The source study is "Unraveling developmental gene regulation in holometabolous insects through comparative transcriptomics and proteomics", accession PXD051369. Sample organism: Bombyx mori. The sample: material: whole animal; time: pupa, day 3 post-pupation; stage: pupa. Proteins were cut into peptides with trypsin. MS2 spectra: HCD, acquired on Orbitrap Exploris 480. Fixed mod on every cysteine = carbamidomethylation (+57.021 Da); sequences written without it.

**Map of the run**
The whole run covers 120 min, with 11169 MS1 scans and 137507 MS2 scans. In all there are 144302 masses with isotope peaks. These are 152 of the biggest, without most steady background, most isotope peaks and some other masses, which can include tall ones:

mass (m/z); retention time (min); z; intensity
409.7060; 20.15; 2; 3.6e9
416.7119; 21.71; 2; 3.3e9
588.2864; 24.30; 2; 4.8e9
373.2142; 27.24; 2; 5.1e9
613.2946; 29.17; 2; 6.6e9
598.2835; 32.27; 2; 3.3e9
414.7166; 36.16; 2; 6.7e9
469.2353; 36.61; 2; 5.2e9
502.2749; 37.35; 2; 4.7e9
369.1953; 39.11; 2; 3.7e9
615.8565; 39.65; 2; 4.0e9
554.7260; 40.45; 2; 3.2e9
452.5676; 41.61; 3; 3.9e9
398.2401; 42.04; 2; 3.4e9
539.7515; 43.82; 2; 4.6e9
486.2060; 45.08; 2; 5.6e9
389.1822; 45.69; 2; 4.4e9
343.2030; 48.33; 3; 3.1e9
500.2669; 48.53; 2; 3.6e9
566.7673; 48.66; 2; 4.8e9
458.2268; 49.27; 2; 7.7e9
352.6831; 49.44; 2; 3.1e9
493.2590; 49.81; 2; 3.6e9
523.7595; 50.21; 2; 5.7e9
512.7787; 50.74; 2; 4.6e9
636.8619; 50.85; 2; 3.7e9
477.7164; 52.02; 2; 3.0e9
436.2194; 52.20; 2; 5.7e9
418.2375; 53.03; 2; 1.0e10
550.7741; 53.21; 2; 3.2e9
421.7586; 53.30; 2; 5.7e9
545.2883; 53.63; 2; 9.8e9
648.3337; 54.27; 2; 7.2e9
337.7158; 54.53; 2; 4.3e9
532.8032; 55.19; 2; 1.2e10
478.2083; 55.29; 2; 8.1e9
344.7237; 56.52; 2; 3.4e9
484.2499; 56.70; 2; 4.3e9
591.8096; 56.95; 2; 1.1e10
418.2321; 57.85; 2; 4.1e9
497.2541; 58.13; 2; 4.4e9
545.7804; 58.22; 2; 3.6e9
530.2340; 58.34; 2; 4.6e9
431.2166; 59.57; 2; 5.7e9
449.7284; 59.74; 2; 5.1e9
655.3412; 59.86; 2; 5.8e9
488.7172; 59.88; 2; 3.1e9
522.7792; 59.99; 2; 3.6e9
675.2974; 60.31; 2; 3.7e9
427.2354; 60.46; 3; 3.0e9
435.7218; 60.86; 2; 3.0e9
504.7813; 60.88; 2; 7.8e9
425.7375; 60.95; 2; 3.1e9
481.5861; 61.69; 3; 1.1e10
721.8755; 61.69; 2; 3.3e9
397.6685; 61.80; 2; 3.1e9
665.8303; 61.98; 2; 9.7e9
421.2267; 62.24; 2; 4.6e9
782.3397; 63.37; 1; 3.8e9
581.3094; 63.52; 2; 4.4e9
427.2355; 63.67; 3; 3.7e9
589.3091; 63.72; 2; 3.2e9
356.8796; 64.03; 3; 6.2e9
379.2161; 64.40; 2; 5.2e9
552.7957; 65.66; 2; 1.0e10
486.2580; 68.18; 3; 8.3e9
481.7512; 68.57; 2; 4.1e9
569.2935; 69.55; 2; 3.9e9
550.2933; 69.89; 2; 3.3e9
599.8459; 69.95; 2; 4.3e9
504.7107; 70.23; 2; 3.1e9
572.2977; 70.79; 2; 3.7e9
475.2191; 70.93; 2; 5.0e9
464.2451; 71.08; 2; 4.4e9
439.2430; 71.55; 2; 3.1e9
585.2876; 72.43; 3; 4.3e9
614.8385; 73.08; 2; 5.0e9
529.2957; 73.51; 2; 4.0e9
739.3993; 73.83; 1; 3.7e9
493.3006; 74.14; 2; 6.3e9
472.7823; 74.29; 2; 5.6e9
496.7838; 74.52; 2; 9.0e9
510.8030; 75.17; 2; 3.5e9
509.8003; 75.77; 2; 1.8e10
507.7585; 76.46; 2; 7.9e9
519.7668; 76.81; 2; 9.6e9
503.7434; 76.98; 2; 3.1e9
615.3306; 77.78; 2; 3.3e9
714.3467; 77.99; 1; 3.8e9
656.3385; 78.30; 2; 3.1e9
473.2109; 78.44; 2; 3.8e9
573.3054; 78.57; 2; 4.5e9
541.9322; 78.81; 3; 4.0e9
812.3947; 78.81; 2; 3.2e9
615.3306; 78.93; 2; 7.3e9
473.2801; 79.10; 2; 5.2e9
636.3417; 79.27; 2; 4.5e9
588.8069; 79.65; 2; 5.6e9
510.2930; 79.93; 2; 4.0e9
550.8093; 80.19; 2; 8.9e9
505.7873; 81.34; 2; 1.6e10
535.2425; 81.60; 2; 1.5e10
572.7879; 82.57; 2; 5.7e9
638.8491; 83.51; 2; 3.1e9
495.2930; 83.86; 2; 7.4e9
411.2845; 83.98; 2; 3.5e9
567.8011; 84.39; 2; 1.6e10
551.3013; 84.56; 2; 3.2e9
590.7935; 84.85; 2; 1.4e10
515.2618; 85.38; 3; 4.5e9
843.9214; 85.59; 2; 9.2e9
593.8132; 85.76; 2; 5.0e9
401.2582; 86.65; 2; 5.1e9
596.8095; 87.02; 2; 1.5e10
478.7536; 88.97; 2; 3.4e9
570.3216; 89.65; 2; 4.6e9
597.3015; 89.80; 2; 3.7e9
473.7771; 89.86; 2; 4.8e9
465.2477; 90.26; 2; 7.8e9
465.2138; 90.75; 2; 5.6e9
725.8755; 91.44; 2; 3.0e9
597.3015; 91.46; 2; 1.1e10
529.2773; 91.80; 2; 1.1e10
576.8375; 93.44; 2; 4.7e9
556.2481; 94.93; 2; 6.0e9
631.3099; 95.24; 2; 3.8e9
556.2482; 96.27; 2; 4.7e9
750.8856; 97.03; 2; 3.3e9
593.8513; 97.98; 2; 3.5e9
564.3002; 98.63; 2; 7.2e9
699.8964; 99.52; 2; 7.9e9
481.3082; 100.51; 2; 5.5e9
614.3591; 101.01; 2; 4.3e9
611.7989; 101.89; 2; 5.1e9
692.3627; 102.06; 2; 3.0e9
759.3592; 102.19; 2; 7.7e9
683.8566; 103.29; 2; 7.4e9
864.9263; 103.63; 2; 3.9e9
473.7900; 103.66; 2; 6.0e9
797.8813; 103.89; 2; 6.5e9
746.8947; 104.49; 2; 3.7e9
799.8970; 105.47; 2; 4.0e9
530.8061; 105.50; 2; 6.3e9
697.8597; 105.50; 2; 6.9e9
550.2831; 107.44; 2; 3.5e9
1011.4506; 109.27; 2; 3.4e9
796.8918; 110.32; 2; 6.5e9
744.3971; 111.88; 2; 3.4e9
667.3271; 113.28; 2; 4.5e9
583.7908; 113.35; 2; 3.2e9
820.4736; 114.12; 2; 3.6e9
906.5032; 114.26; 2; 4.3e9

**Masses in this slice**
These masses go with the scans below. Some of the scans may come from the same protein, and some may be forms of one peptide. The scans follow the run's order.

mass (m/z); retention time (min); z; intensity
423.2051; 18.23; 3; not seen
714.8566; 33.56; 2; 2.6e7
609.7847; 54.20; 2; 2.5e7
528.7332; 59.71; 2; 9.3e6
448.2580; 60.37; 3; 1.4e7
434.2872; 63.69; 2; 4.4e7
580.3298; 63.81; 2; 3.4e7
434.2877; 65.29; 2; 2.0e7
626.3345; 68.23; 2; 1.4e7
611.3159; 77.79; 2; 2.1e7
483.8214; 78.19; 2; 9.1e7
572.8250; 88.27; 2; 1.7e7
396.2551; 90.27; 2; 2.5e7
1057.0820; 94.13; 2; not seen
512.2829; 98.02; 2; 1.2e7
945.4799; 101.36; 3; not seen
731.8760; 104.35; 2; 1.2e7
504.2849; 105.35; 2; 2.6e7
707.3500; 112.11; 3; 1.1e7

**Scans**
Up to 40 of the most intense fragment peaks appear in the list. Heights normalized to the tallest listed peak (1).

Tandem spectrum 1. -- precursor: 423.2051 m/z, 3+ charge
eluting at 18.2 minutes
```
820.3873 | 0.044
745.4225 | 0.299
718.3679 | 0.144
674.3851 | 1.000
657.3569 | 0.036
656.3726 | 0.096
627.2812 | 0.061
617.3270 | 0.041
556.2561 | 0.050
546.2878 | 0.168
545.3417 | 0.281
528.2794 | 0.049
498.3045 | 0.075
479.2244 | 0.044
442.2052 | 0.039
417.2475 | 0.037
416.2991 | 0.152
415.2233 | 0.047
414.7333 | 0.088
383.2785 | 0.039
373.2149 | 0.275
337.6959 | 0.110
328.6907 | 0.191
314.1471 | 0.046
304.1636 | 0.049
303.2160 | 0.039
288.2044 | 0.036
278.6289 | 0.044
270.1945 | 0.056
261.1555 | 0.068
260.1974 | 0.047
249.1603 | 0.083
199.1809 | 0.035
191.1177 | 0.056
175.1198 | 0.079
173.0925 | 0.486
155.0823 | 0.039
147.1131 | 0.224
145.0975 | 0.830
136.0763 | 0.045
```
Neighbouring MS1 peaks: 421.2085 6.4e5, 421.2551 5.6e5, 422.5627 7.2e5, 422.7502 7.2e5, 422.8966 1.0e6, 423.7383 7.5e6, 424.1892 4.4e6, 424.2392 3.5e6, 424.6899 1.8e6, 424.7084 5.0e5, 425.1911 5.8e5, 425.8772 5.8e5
Labelled peaks:
147.1131	y1 +K
261.1555	y3 +GG
820.3873	y9
479.2244	y10^2 +H
556.2561	y12^2 +GP
173.0925	y4-NH3^2
415.2233	y5-H2O
Proposed peptides:
- GVGPHSDGQATGGK (prob. 0.90)
From: Bacterial surface antigen (D15) domain-containing protein (101738224, A0A8R2AJZ2)
Apparently also in the isolation window: TAEELRK (2+, m/z 423.74): y2 303.2160, y3 416.2991, y4 545.3417, y5 674.3851, y6 745.4225

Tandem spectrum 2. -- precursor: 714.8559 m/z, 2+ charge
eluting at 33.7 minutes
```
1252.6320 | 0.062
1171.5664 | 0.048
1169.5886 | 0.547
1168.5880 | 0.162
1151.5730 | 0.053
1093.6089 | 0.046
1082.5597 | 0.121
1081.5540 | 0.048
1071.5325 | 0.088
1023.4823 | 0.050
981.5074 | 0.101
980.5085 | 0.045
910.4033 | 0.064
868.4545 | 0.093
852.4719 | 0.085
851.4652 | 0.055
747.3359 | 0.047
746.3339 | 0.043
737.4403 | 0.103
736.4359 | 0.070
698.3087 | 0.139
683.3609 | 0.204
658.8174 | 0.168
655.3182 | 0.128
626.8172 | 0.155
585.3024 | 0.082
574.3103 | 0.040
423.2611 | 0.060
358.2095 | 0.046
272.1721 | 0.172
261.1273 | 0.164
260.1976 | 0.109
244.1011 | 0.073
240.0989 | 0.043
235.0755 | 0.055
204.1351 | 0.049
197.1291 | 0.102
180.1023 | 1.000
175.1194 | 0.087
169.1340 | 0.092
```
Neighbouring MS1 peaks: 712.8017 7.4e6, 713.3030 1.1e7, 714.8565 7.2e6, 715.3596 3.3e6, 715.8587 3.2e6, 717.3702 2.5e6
Labelled peaks: -
Proposed peptides: no confident match

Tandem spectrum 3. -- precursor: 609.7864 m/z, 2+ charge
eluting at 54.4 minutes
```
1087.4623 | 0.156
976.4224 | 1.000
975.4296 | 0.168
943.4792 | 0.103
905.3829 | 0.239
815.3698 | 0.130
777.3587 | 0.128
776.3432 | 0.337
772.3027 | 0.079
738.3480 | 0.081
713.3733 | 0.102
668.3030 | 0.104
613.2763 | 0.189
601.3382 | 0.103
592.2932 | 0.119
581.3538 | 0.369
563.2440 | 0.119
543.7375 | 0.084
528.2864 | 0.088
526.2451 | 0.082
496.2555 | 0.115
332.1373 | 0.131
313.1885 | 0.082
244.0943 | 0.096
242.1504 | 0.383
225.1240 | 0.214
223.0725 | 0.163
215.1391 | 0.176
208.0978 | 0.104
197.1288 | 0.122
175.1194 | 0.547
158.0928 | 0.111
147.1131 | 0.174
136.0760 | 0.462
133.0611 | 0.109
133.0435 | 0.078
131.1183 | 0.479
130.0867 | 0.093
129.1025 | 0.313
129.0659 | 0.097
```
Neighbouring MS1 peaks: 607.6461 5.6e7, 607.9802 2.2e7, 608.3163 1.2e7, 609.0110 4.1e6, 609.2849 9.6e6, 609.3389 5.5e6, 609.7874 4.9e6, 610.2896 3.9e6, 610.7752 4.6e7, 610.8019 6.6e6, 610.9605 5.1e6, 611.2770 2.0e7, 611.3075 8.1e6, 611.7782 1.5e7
Labelled peaks:
175.1194	y1 +R
526.2451	y4 +MGY
613.2763	y5 +S
776.3432	y6 +Y
905.3829	y7 +E
976.4224	y8 +A
242.1504	b2 +LQ
313.1885	b3 +A
158.0928	y1-NH3
1087.4623	y9-NH3
543.7375	y9-H2O^2
225.1240	b2-NH3
136.0760	immonium Y
Proposed peptides:
- LQAEYSMGYR at M+1 (prob. 0.99)
From: Bacterial surface antigen (D15) domain-containing protein (101738224, A0A8R2AJZ2)

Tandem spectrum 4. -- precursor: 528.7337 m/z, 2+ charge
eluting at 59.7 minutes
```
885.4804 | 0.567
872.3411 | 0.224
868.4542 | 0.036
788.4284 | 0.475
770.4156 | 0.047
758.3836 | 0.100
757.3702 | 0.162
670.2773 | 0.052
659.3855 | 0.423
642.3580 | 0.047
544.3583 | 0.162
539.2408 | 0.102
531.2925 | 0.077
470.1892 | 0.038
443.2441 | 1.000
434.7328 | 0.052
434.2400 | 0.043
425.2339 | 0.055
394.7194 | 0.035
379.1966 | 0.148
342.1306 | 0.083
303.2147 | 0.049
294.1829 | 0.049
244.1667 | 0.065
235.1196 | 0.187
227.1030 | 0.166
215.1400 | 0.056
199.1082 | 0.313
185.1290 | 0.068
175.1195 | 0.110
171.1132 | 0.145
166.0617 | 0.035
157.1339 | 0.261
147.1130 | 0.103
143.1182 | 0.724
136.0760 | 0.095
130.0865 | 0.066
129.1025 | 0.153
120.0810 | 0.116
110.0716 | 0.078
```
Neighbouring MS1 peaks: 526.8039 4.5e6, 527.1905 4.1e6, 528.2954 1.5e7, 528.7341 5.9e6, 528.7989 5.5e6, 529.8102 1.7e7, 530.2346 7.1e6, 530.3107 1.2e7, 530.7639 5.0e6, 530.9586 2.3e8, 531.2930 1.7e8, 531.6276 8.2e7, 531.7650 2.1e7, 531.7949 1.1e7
Labelled peaks:
175.1195	y1 +R
539.2408	y4 +GCF
670.2773	y5 +M
872.3411	y7 +DS
185.1290	b2 +AL
157.1339	a2
120.0810	immonium F
Proposed peptides:
- ALDSMGCFR (prob. 0.90)
From: Bacterial surface antigen (D15) domain-containing protein (101738224, A0A8R2AJZ2)

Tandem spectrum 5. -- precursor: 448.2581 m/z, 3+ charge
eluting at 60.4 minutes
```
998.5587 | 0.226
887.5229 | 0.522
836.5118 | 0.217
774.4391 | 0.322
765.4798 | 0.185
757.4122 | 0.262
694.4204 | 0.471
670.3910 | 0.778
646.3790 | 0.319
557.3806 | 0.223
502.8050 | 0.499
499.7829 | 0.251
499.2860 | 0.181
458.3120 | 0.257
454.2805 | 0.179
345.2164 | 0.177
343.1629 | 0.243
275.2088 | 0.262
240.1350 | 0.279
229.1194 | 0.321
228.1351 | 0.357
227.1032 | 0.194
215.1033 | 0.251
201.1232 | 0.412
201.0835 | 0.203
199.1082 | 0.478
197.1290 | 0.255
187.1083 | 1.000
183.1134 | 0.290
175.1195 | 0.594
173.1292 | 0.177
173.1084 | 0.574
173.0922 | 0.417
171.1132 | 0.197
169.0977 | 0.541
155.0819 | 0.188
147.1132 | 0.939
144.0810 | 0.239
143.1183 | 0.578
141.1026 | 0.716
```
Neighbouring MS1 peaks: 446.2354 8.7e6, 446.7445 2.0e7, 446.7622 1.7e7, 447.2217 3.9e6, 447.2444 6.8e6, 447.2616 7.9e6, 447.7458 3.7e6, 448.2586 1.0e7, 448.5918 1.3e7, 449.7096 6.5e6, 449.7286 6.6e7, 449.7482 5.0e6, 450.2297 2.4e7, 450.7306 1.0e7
Labelled peaks:
147.1132	y1 +K
275.2088	y2 +K
646.3790	y5 +EEL
774.4391	y6 +Q
887.5229	y7 +L
229.1194	b2 +LD
757.4122	y6-NH3
998.5587	y8-NH3
499.2860	y8-H2O^2
499.7829	y8-NH3^2
201.1232	a2
343.1629	int(DVQ)
Proposed peptides:
- LDVQLQEELKK (prob. 0.99)
From: Fructose-bisphosphate aldolase (101743550, A0A8R2M474)
Apparently also in the isolation window: AVPAPAAAHVALVR (3+, m/z 448.27): b2 171.1132, y1 175.1195, y4 458.3120, y5 557.3806, y7 765.4798, y8 836.5118

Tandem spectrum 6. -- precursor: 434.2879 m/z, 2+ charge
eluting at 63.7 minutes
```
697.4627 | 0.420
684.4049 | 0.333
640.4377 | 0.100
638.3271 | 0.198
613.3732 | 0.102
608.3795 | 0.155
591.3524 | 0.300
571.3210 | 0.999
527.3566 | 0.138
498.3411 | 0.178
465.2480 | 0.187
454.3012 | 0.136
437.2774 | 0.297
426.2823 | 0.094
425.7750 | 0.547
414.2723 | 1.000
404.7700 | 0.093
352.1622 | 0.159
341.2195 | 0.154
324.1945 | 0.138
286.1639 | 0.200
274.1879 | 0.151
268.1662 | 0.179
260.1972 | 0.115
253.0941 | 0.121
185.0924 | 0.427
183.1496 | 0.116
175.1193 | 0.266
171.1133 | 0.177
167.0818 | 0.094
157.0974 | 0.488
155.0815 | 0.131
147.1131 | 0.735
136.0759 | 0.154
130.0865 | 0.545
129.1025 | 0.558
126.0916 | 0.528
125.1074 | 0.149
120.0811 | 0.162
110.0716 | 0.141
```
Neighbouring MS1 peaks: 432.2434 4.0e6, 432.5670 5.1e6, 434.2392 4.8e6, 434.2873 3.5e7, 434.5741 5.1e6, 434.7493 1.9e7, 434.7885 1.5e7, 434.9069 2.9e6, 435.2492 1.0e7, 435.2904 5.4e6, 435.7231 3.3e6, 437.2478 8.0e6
Labelled peaks:
147.1131	y1 +K
260.1972	y2 +I
414.2723	y4 +PG
527.3566	y5 +I
640.4377	y6 +I
341.2195	b3 +LNI
454.3012	b4 +I
608.3795	b6 +PG
129.1025	y1-H2O
130.0865	y1-NH3
324.1945	b3-NH3
437.2774	b4-NH3
591.3524	b6-NH3
425.7750	prec-NH3^2
268.1662	int(IPG)
Proposed peptides:
- LNIIPGIK (prob. 0.98)
From: Fructose-bisphosphate aldolase (101743550, A0A8R2M474)

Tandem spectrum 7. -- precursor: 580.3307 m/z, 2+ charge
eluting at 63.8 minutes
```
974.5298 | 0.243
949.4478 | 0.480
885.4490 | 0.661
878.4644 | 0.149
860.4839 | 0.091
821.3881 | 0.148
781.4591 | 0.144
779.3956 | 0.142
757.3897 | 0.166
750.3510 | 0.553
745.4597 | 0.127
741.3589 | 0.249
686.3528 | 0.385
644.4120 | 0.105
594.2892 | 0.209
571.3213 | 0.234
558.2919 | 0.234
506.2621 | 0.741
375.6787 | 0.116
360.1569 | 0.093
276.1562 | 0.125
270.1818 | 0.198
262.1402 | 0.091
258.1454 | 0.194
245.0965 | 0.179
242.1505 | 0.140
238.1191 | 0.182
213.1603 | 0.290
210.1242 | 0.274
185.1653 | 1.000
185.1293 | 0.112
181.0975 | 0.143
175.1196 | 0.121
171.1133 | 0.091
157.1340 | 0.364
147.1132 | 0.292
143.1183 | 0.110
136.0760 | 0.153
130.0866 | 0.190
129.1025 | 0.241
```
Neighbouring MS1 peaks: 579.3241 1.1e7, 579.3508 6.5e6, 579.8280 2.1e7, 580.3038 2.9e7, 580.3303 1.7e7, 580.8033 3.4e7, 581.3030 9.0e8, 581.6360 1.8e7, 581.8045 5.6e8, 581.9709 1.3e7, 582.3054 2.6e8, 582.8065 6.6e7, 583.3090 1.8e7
Labelled peaks:
175.1196	y1 +R
644.4120	y6
745.4597	y7 +T
860.4839	y8 +D
974.5298	y9 +N
185.1293	b2 +AI
157.1340	a2
571.3213	prec-NH3^2
Proposed peptides:
- AINDTATILAR at M+1 (prob. 0.90)
From: Fructose-bisphosphate aldolase (101743550, A0A8R2M474)

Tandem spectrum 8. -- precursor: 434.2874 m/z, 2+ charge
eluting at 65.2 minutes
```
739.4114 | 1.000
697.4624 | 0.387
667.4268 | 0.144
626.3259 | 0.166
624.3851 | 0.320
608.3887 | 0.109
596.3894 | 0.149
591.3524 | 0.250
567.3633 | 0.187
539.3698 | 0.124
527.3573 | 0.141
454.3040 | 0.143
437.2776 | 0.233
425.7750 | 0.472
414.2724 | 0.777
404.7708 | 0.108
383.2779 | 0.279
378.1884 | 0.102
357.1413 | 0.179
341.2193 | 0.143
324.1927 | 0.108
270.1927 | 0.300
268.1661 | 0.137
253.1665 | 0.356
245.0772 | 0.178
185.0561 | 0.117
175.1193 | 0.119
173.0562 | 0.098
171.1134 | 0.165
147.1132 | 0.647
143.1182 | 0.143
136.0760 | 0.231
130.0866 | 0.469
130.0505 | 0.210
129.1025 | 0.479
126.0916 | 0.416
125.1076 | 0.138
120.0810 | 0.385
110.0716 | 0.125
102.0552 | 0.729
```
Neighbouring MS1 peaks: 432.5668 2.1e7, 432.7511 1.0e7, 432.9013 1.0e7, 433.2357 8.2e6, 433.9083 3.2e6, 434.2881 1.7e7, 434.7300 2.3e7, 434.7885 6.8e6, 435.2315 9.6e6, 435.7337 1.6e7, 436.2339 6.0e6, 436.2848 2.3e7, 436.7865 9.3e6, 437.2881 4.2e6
The same precursor as scan 6, but 2 min later. The peaks in common include that scan's b3, b4, y1, y4 and y5.
Labelled peaks:
147.1132	y1 +K
414.2724	y4 +PGI
527.3573	y5 +I
341.2193	b3 +LNI
454.3040	b4 +I
129.1025	y1-H2O
130.0866	y1-NH3
324.1927	b3-NH3
437.2776	b4-NH3
591.3524	b6-NH3
425.7750	prec-NH3^2
268.1661	int(IPG)
Proposed peptides:
- LNIIPGIK (prob. 0.95)
From: Fructose-bisphosphate aldolase (101743550, A0A8R2M474)

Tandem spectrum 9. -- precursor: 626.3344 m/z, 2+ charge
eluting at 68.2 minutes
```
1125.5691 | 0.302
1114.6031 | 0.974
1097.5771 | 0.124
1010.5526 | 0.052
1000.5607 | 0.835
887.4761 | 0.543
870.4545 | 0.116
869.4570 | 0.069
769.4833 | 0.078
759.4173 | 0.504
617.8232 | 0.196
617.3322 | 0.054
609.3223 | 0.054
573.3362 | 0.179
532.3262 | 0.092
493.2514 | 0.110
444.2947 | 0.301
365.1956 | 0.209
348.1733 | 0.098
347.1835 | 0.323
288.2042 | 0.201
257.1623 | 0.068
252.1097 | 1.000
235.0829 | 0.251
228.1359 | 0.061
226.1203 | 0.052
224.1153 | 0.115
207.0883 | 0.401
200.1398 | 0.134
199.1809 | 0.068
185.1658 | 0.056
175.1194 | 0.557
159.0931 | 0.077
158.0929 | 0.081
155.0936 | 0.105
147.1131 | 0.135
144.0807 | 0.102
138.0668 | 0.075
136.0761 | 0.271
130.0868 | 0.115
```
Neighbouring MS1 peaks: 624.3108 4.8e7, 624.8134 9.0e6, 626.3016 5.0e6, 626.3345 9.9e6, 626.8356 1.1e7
Labelled peaks:
175.1194	y1 +R
444.2947	y4 +GLV
573.3362	y5 +E
759.4173	y6 +W
887.4761	y7 +Q
1000.5607	y8 +L
1114.6031	y9 +N
252.1097	b2 +HN
365.1956	b3 +L
493.2514	b4 +Q
158.0929	y1-NH3
257.1623	y2-NH3
869.4570	y7-H2O
870.4545	y7-NH3
1097.5771	y9-NH3
235.0829	b2-NH3
347.1835	b3-H2O
224.1153	a2
617.3322	prec-H2O^2
617.8232	prec-NH3^2
200.1398	int(NL-CO)
228.1359	int(NL)
159.0931	immonium W
Proposed peptides:
- HNLQWEGLVR (prob. 0.99)
From: Bacterial surface antigen (D15) domain-containing protein (101738224, A0A8R2AJZ2)

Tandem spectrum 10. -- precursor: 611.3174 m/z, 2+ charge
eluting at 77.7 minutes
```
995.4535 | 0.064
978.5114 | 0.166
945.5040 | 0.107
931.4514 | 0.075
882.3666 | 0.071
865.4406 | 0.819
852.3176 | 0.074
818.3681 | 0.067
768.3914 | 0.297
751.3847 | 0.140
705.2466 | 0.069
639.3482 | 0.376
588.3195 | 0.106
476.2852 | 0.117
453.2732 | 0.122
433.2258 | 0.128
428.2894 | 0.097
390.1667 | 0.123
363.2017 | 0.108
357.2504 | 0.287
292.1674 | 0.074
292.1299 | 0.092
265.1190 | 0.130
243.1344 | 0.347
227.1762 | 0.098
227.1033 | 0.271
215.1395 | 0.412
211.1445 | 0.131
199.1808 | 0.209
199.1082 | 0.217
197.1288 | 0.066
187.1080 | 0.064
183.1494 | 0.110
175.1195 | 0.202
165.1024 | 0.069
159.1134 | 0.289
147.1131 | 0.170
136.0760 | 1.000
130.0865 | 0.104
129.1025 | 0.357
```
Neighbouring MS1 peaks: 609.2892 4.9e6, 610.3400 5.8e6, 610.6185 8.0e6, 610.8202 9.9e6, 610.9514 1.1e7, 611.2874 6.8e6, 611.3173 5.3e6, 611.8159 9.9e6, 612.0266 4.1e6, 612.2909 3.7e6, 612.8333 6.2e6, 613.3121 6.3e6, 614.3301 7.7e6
Labelled peaks:
147.1131	y1 +K
357.2504	y3 +PL
428.2894	y4 +A
588.3195	y5 +C
751.3847	y6 +Y
978.5114	y8 +LN
243.1344	b2 +LE
129.1025	y1-H2O
130.0865	y1-NH3
215.1395	a2
183.1494	int(PL-CO)
211.1445	int(PL)
136.0760	immonium Y
Proposed peptides:
- LELNYCAPLK at M+1 (prob. 0.90)
From: Bacterial surface antigen (D15) domain-containing protein (101738224, A0A8R2AJZ2)

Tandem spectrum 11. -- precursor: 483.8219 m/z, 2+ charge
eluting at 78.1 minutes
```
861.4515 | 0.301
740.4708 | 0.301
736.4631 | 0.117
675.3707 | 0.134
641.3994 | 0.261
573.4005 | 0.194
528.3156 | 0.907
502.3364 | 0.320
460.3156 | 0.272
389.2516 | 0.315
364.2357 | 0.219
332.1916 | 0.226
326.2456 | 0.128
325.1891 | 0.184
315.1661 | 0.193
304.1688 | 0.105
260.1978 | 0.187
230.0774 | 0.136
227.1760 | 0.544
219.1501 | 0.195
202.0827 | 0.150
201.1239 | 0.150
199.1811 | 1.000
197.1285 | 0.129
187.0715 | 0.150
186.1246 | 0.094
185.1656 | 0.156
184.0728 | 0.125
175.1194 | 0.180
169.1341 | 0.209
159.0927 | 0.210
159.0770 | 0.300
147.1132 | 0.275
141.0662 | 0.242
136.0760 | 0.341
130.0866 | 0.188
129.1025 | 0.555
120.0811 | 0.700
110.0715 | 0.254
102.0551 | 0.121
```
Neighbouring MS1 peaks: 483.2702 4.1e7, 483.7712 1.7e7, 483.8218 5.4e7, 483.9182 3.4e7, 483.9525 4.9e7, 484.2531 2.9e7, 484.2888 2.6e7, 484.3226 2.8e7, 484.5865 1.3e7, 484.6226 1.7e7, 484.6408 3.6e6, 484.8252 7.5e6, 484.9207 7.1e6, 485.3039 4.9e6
Labelled peaks:
147.1132	y1 +K
332.1916	y3 +QG
528.3156	y5 +PV
641.3994	y6 +L
740.4708	y7 +V
227.1760	b2 +LI
326.2456	b3 +V
129.1025	y1-H2O
130.0866	y1-NH3
186.1246	y2-H2O
315.1661	y3-NH3
199.1811	a2
325.1891	int(PVQ)
Proposed peptides:
- LIVLPVQGK (prob. 0.99)
From: Uncharacterized protein (A0A8R2HRH5)

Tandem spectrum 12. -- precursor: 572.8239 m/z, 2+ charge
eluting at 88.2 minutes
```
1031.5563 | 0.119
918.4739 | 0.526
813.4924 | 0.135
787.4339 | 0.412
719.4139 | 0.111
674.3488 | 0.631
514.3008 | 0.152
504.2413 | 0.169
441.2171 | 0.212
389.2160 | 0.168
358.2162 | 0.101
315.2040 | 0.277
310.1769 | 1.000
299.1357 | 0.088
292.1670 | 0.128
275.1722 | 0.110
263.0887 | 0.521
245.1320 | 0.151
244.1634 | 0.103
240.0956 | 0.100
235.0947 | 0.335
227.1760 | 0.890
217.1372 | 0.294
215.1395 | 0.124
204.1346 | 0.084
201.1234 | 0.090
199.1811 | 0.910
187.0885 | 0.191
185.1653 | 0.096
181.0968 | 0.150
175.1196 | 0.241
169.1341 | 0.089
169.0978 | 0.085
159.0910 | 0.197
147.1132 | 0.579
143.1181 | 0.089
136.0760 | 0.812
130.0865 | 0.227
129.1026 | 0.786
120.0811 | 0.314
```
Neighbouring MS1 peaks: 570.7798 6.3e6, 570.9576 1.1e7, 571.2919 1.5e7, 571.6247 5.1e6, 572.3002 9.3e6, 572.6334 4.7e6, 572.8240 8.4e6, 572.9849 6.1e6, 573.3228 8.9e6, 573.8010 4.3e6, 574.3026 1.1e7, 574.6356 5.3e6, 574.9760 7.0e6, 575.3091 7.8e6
Labelled peaks:
147.1132	y1 +K
204.1346	y2 +G
275.1722	y3 +A
389.2160	y4 +N
504.2413	y5 +D
674.3488	y7 +GL
787.4339	y8 +L
918.4739	y9 +M
1031.5563	y10 +L
227.1760	b2 +IL
358.2162	b3 +M
129.1026	y1-H2O
130.0865	y1-NH3
199.1811	a2
217.1372	int(LM-CO)
245.1320	int(LM)
Proposed peptides:
- ILMLGLDNAGK (prob. 0.99)
From: ADP-ribosylation factor-like protein 2 (A0A8R2AHB3)

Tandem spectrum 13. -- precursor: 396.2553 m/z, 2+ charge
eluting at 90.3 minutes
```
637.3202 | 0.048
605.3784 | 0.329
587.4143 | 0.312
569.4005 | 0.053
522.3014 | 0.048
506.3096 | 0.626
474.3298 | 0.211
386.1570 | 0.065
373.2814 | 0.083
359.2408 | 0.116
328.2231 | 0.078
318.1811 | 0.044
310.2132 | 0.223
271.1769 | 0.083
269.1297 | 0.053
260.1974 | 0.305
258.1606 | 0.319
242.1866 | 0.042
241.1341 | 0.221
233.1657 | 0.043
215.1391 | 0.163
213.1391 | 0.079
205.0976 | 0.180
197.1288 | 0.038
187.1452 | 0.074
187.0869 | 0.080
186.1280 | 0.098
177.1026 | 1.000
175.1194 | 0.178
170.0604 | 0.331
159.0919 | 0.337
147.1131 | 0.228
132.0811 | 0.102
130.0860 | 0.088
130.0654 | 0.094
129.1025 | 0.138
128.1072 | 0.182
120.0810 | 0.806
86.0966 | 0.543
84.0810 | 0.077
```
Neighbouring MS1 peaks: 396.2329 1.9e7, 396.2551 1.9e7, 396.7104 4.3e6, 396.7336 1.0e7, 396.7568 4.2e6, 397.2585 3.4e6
Labelled peaks:
147.1131	y1 +K
260.1974	y2 +L
373.2814	y3 +I
474.3298	y4 +T
587.4143	y5 +L
205.0976	b2 +GF
318.1811	b3 +L
129.1025	y1-H2O
130.0860	y1-NH3
242.1866	y2-H2O
569.4005	y5-H2O
187.0869	b2-H2O
177.1026	a2
187.1452	int(LT-CO)
197.1288	int(LT-H2O)
215.1391	int(LT)
310.2132	int(LTI-H2O)
328.2231	int(LTI)
84.0810	immonium K-NH3
86.0966	immonium L/I
120.0810	immonium F
Proposed peptides:
- GFLTILK (prob. 0.98)
From: ADP-ribosylation factor-like protein 2 (A0A8R2AHB3)

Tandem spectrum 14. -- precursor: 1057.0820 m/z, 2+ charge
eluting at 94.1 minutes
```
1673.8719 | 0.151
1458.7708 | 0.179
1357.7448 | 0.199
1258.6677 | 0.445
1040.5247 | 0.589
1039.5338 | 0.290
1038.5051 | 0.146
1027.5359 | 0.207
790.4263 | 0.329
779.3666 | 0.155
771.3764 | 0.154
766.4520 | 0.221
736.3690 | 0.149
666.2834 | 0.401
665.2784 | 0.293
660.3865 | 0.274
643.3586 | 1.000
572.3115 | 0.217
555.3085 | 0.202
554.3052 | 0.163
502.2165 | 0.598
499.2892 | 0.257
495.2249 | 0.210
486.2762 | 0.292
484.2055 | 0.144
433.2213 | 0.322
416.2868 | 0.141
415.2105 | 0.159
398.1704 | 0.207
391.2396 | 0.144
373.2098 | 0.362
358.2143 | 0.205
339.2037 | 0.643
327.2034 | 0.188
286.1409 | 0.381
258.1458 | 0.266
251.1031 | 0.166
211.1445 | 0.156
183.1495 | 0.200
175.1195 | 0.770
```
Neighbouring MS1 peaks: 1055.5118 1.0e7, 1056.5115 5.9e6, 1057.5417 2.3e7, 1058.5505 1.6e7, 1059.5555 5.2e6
Labelled peaks:
416.2868	y4
1258.6677	y12
1357.7448	y13 +V
1458.7708	y14 +T
1673.8719	y16 +NT
327.2034	b4
Proposed peptides:
- VIGGINTTVSENEGNLVLGVK (prob. 0.90)
From: Bacterial surface antigen (D15) domain-containing protein (101738224, A0A8R2AJZ2)

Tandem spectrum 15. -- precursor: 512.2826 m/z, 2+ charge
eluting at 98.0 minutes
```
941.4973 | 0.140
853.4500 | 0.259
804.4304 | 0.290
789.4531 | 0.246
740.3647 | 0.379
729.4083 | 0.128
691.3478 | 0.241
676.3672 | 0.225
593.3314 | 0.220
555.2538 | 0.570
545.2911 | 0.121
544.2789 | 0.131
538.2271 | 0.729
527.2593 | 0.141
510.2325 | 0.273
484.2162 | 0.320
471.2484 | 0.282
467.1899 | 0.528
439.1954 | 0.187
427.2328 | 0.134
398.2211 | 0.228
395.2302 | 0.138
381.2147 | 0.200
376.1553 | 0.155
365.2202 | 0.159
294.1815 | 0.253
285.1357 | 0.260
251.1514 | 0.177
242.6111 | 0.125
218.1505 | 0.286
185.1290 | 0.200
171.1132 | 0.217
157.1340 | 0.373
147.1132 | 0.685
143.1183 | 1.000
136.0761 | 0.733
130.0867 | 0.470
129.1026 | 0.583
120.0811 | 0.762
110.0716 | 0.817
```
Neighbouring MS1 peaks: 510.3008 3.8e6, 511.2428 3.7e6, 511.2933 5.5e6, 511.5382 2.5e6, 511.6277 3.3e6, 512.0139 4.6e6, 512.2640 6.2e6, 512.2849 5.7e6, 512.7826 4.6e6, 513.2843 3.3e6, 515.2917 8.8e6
Labelled peaks:
147.1132	y1 +K
294.1815	y2 +F
365.2202	y3 +A
593.3314	y5 +DL
740.3647	y6 +M(+15.99)
853.4500	y7 +L
427.2328	y7^2
171.1132	b2 +GL
129.1026	y1-H2O
130.0867	y1-NH3
676.3672	y6-CH4SO
789.4531	y7-CH4SO
395.2302	y7-CH4SO^2
143.1183	a2
376.1553	int(LM(+15.99)D)
120.0811	immonium F
Proposed peptides:
- GLLM(+15.99)DLAFK (prob. 0.99)
From: Bacterial surface antigen (D15) domain-containing protein (101738224, A0A8R2AJZ2)

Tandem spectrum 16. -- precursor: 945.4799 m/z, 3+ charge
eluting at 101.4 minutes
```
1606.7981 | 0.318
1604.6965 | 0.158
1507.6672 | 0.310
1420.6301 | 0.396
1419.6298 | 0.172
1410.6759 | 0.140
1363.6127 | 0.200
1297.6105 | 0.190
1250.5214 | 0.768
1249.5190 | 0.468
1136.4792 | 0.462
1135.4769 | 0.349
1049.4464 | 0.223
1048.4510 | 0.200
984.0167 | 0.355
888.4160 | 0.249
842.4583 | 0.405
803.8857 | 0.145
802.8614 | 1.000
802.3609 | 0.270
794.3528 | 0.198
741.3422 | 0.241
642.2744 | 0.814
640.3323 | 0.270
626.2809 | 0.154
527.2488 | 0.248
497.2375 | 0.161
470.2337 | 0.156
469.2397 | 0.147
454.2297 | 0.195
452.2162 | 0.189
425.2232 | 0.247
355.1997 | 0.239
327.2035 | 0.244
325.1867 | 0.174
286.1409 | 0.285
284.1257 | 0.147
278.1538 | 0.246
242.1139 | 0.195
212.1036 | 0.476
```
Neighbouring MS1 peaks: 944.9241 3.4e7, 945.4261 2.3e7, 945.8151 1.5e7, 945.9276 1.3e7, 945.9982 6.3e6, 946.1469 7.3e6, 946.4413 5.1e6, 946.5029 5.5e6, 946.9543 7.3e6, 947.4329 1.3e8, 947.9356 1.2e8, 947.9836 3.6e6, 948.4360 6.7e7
Labelled peaks:
842.4583	y15^2
984.0167	y18^2 +PAD
497.2375	b5
626.2809	b6 +E
888.4160	b16^2
242.1139	a3
469.2397	a5
Proposed peptides:
- GDPNLEIEPADPIYHNSIDGNLSIIK (prob. 0.60)
- none of these (prob. 0.40)
From: Uncharacterized protein (A0A8R2HRH5), if the peptide is right
Apparently also in the isolation window: LGDPSGLNSCFVGCFMK (2+, m/z 944.92): y2 278.1538, b3 286.1409, y3 425.2232, b6 527.2488, b7 640.3323, y5 642.2744, y6 741.3422, y9 1135.4769, y10 1249.5190, y12 1419.6298

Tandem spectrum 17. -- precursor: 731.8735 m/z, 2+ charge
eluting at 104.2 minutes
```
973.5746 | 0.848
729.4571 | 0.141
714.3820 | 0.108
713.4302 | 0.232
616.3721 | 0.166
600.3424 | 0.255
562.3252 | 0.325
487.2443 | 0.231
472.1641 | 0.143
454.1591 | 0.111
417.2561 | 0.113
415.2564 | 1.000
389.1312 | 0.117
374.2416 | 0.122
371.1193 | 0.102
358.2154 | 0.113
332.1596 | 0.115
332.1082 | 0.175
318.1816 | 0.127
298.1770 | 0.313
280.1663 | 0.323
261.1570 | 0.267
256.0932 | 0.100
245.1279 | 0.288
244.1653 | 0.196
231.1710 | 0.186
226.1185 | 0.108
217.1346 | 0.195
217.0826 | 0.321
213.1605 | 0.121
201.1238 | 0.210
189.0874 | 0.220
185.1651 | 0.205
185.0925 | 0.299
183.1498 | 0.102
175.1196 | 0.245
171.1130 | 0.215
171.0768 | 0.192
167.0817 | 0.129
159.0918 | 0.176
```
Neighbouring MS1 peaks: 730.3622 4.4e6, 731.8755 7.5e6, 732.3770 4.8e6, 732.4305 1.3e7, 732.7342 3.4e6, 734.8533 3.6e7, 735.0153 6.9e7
Labelled peaks:
261.1570	y2 +NK
374.2416	y3 +L
616.3721	y5 +EL
729.4571	y6 +I
973.5746	y8 +PF
217.0826	b2 +TD
332.1082	b3 +D
389.1312	b4 +G
371.1193	b4-H2O
472.1641	b5-H2O
189.0874	a2
358.2154	int(PFI)
600.3424	int(PFIEL)
713.4302	int(PFIELL)
Proposed peptides:
- TDDGTPFIELLNK (prob. 0.99)
From: Fructose-bisphosphate aldolase (101743550, A0A8R2M474)

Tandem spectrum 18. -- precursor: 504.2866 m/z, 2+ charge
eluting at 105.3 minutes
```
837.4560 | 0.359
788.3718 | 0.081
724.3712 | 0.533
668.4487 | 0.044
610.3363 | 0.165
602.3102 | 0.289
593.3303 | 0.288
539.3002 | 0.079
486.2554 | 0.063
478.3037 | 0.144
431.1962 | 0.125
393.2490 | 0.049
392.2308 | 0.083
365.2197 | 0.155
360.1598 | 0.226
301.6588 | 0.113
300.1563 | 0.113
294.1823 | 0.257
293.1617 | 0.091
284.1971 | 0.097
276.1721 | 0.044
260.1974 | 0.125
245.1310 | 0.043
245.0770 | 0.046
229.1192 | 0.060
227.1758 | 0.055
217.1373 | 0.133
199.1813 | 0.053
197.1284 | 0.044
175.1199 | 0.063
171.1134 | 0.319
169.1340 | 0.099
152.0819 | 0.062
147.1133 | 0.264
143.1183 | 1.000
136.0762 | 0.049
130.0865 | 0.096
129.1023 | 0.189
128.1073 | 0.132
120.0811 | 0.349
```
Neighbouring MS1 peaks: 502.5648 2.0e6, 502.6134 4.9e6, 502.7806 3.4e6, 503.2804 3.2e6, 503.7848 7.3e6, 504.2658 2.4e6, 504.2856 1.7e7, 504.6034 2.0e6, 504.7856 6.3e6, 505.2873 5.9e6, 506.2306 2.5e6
Relative to scan 15, the neutral mass is about 15.99 Da lighter. Shared peaks include scan 15's b2, y1, y2, y3 and y5. Shifted by that mass: scan 15's y6 to 724.3712, y7 to 837.4560.
Labelled peaks:
147.1133	y1 +K
294.1823	y2 +F
365.2197	y3 +A
478.3037	y4 +L
593.3303	y5 +D
724.3712	y6 +M
837.4560	y7 +L
171.1134	b2 +GL
284.1971	b3 +L
129.1023	y1-H2O
130.0865	y1-NH3
276.1721	y2-H2O
143.1183	a2
199.1813	int(LL-CO)
217.1373	int(LM-CO)
227.1758	int(LL)
229.1192	int(DL)
245.1310	int(LM)
300.1563	int(DLA)
360.1598	int(LMD)
431.1962	int(MDLA)
120.0811	immonium F
Proposed peptides:
- GLLMDLAFK (prob. 0.99)
From: Bacterial surface antigen (D15) domain-containing protein (101738224, A0A8R2AJZ2)

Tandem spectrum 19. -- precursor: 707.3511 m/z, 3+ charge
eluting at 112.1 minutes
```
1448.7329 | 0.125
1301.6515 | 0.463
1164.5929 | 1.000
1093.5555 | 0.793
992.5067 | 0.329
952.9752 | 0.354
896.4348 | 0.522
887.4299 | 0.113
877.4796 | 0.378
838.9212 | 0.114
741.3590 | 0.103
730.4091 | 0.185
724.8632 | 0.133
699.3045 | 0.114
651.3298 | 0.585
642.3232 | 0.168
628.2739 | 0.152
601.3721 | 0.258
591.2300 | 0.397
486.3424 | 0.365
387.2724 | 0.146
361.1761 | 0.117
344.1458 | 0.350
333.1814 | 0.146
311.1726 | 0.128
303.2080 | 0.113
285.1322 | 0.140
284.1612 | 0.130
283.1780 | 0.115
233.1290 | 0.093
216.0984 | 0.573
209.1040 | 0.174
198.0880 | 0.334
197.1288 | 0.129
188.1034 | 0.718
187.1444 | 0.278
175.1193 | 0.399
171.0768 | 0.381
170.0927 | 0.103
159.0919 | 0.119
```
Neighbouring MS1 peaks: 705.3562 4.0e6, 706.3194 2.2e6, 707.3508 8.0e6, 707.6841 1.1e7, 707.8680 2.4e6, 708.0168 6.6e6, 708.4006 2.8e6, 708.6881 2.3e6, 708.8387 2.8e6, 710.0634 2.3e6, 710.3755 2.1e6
Labelled peaks:
175.1193	y1 +R
387.2724	y3 +IV
486.3424	y4 +V
601.3721	y5 +D
730.4091	y6 +E
877.4796	y7 +F
992.5067	y8 +D
1093.5555	y9 +T
1164.5929	y10 +A
1301.6515	y11 +H
651.3298	y11^2
1448.7329	y12 +F
724.8632	y12^2
838.9212	y14^2 +DL
896.4348	y15^2 +D
952.9752	y16^2 +I
216.0984	b2 +NT
642.3232	y11-H2O^2
887.4299	y15-H2O^2
198.0880	b2-H2O
311.1726	b3-H2O
188.1034	a2
209.1040	int(HA)
344.1458	int(IDD)
Proposed peptides:
- NTIDDLFHATDFEDVIVR (prob. 0.99)
From: Bacterial surface antigen (D15) domain-containing protein (101738224, A0A8R2AJZ2)

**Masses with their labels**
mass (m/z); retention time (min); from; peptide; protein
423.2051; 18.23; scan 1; GVGPHSDGQATGGK; Bacterial surface antigen (D15) domain-containing protein (A0A8R2AJZ2)
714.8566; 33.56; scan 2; not assigned; -
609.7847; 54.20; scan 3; LQAEYSMGYR at M+1; Bacterial surface antigen (D15) domain-containing protein (A0A8R2AJZ2)
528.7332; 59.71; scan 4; ALDSMGCFR; Bacterial surface antigen (D15) domain-containing protein (A0A8R2AJZ2)
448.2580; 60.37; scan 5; LDVQLQEELKK; Fructose-bisphosphate aldolase (A0A8R2M474)
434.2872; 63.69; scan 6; LNIIPGIK; Fructose-bisphosphate aldolase (A0A8R2M474)
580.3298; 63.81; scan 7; AINDTATILAR at M+1; Fructose-bisphosphate aldolase (A0A8R2M474)
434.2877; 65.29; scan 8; LNIIPGIK; Fructose-bisphosphate aldolase (A0A8R2M474)
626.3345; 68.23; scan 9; HNLQWEGLVR; Bacterial surface antigen (D15) domain-containing protein (A0A8R2AJZ2)
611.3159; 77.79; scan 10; LELNYCAPLK at M+1; Bacterial surface antigen (D15) domain-containing protein (A0A8R2AJZ2)
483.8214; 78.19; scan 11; LIVLPVQGK; Uncharacterized protein (A0A8R2HRH5)
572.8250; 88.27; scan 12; ILMLGLDNAGK; ADP-ribosylation factor-like protein 2 (A0A8R2AHB3)
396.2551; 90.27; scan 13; GFLTILK; ADP-ribosylation factor-like protein 2 (A0A8R2AHB3)
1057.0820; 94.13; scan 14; VIGGINTTVSENEGNLVLGVK; Bacterial surface antigen (D15) domain-containing protein (A0A8R2AJZ2)
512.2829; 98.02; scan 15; GLLM(+15.99)DLAFK; Bacterial surface antigen (D15) domain-containing protein (A0A8R2AJZ2)
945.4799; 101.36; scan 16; GDPNLEIEPADPIYHNSIDGNLSIIK (uncertain); Uncharacterized protein (A0A8R2HRH5), if the peptide is right
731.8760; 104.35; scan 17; TDDGTPFIELLNK; Fructose-bisphosphate aldolase (A0A8R2M474)
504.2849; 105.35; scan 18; GLLMDLAFK; Bacterial surface antigen (D15) domain-containing protein (A0A8R2AJZ2)
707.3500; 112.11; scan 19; NTIDDLFHATDFEDVIVR; Bacterial surface antigen (D15) domain-containing protein (A0A8R2AJZ2)

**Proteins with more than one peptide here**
- Scans 1, 3, 4, 9, 10, 14, 15, 18 and 19: 8 peptides of Bacterial surface antigen (D15) domain-containing protein (101738224, A0A8R2AJZ2). These scans cover residues 66-83, 90-98, 129-149, 160-169, 213-221, 228-237, 353-366 and 437-446 of its 466 residues.
- Scans 5, 6, 7, 8 and 17: 4 peptides of Fructose-bisphosphate aldolase (101743550, A0A8R2M474). These scans cover residues 139-149, 218-238 and 293-303 of its 494 residues.
- Scans 12 and 13: 2 peptides of ADP-ribosylation factor-like protein 2 (A0A8R2AHB3). These scans cover residues 2-8 and 19-29 of its 184 residues.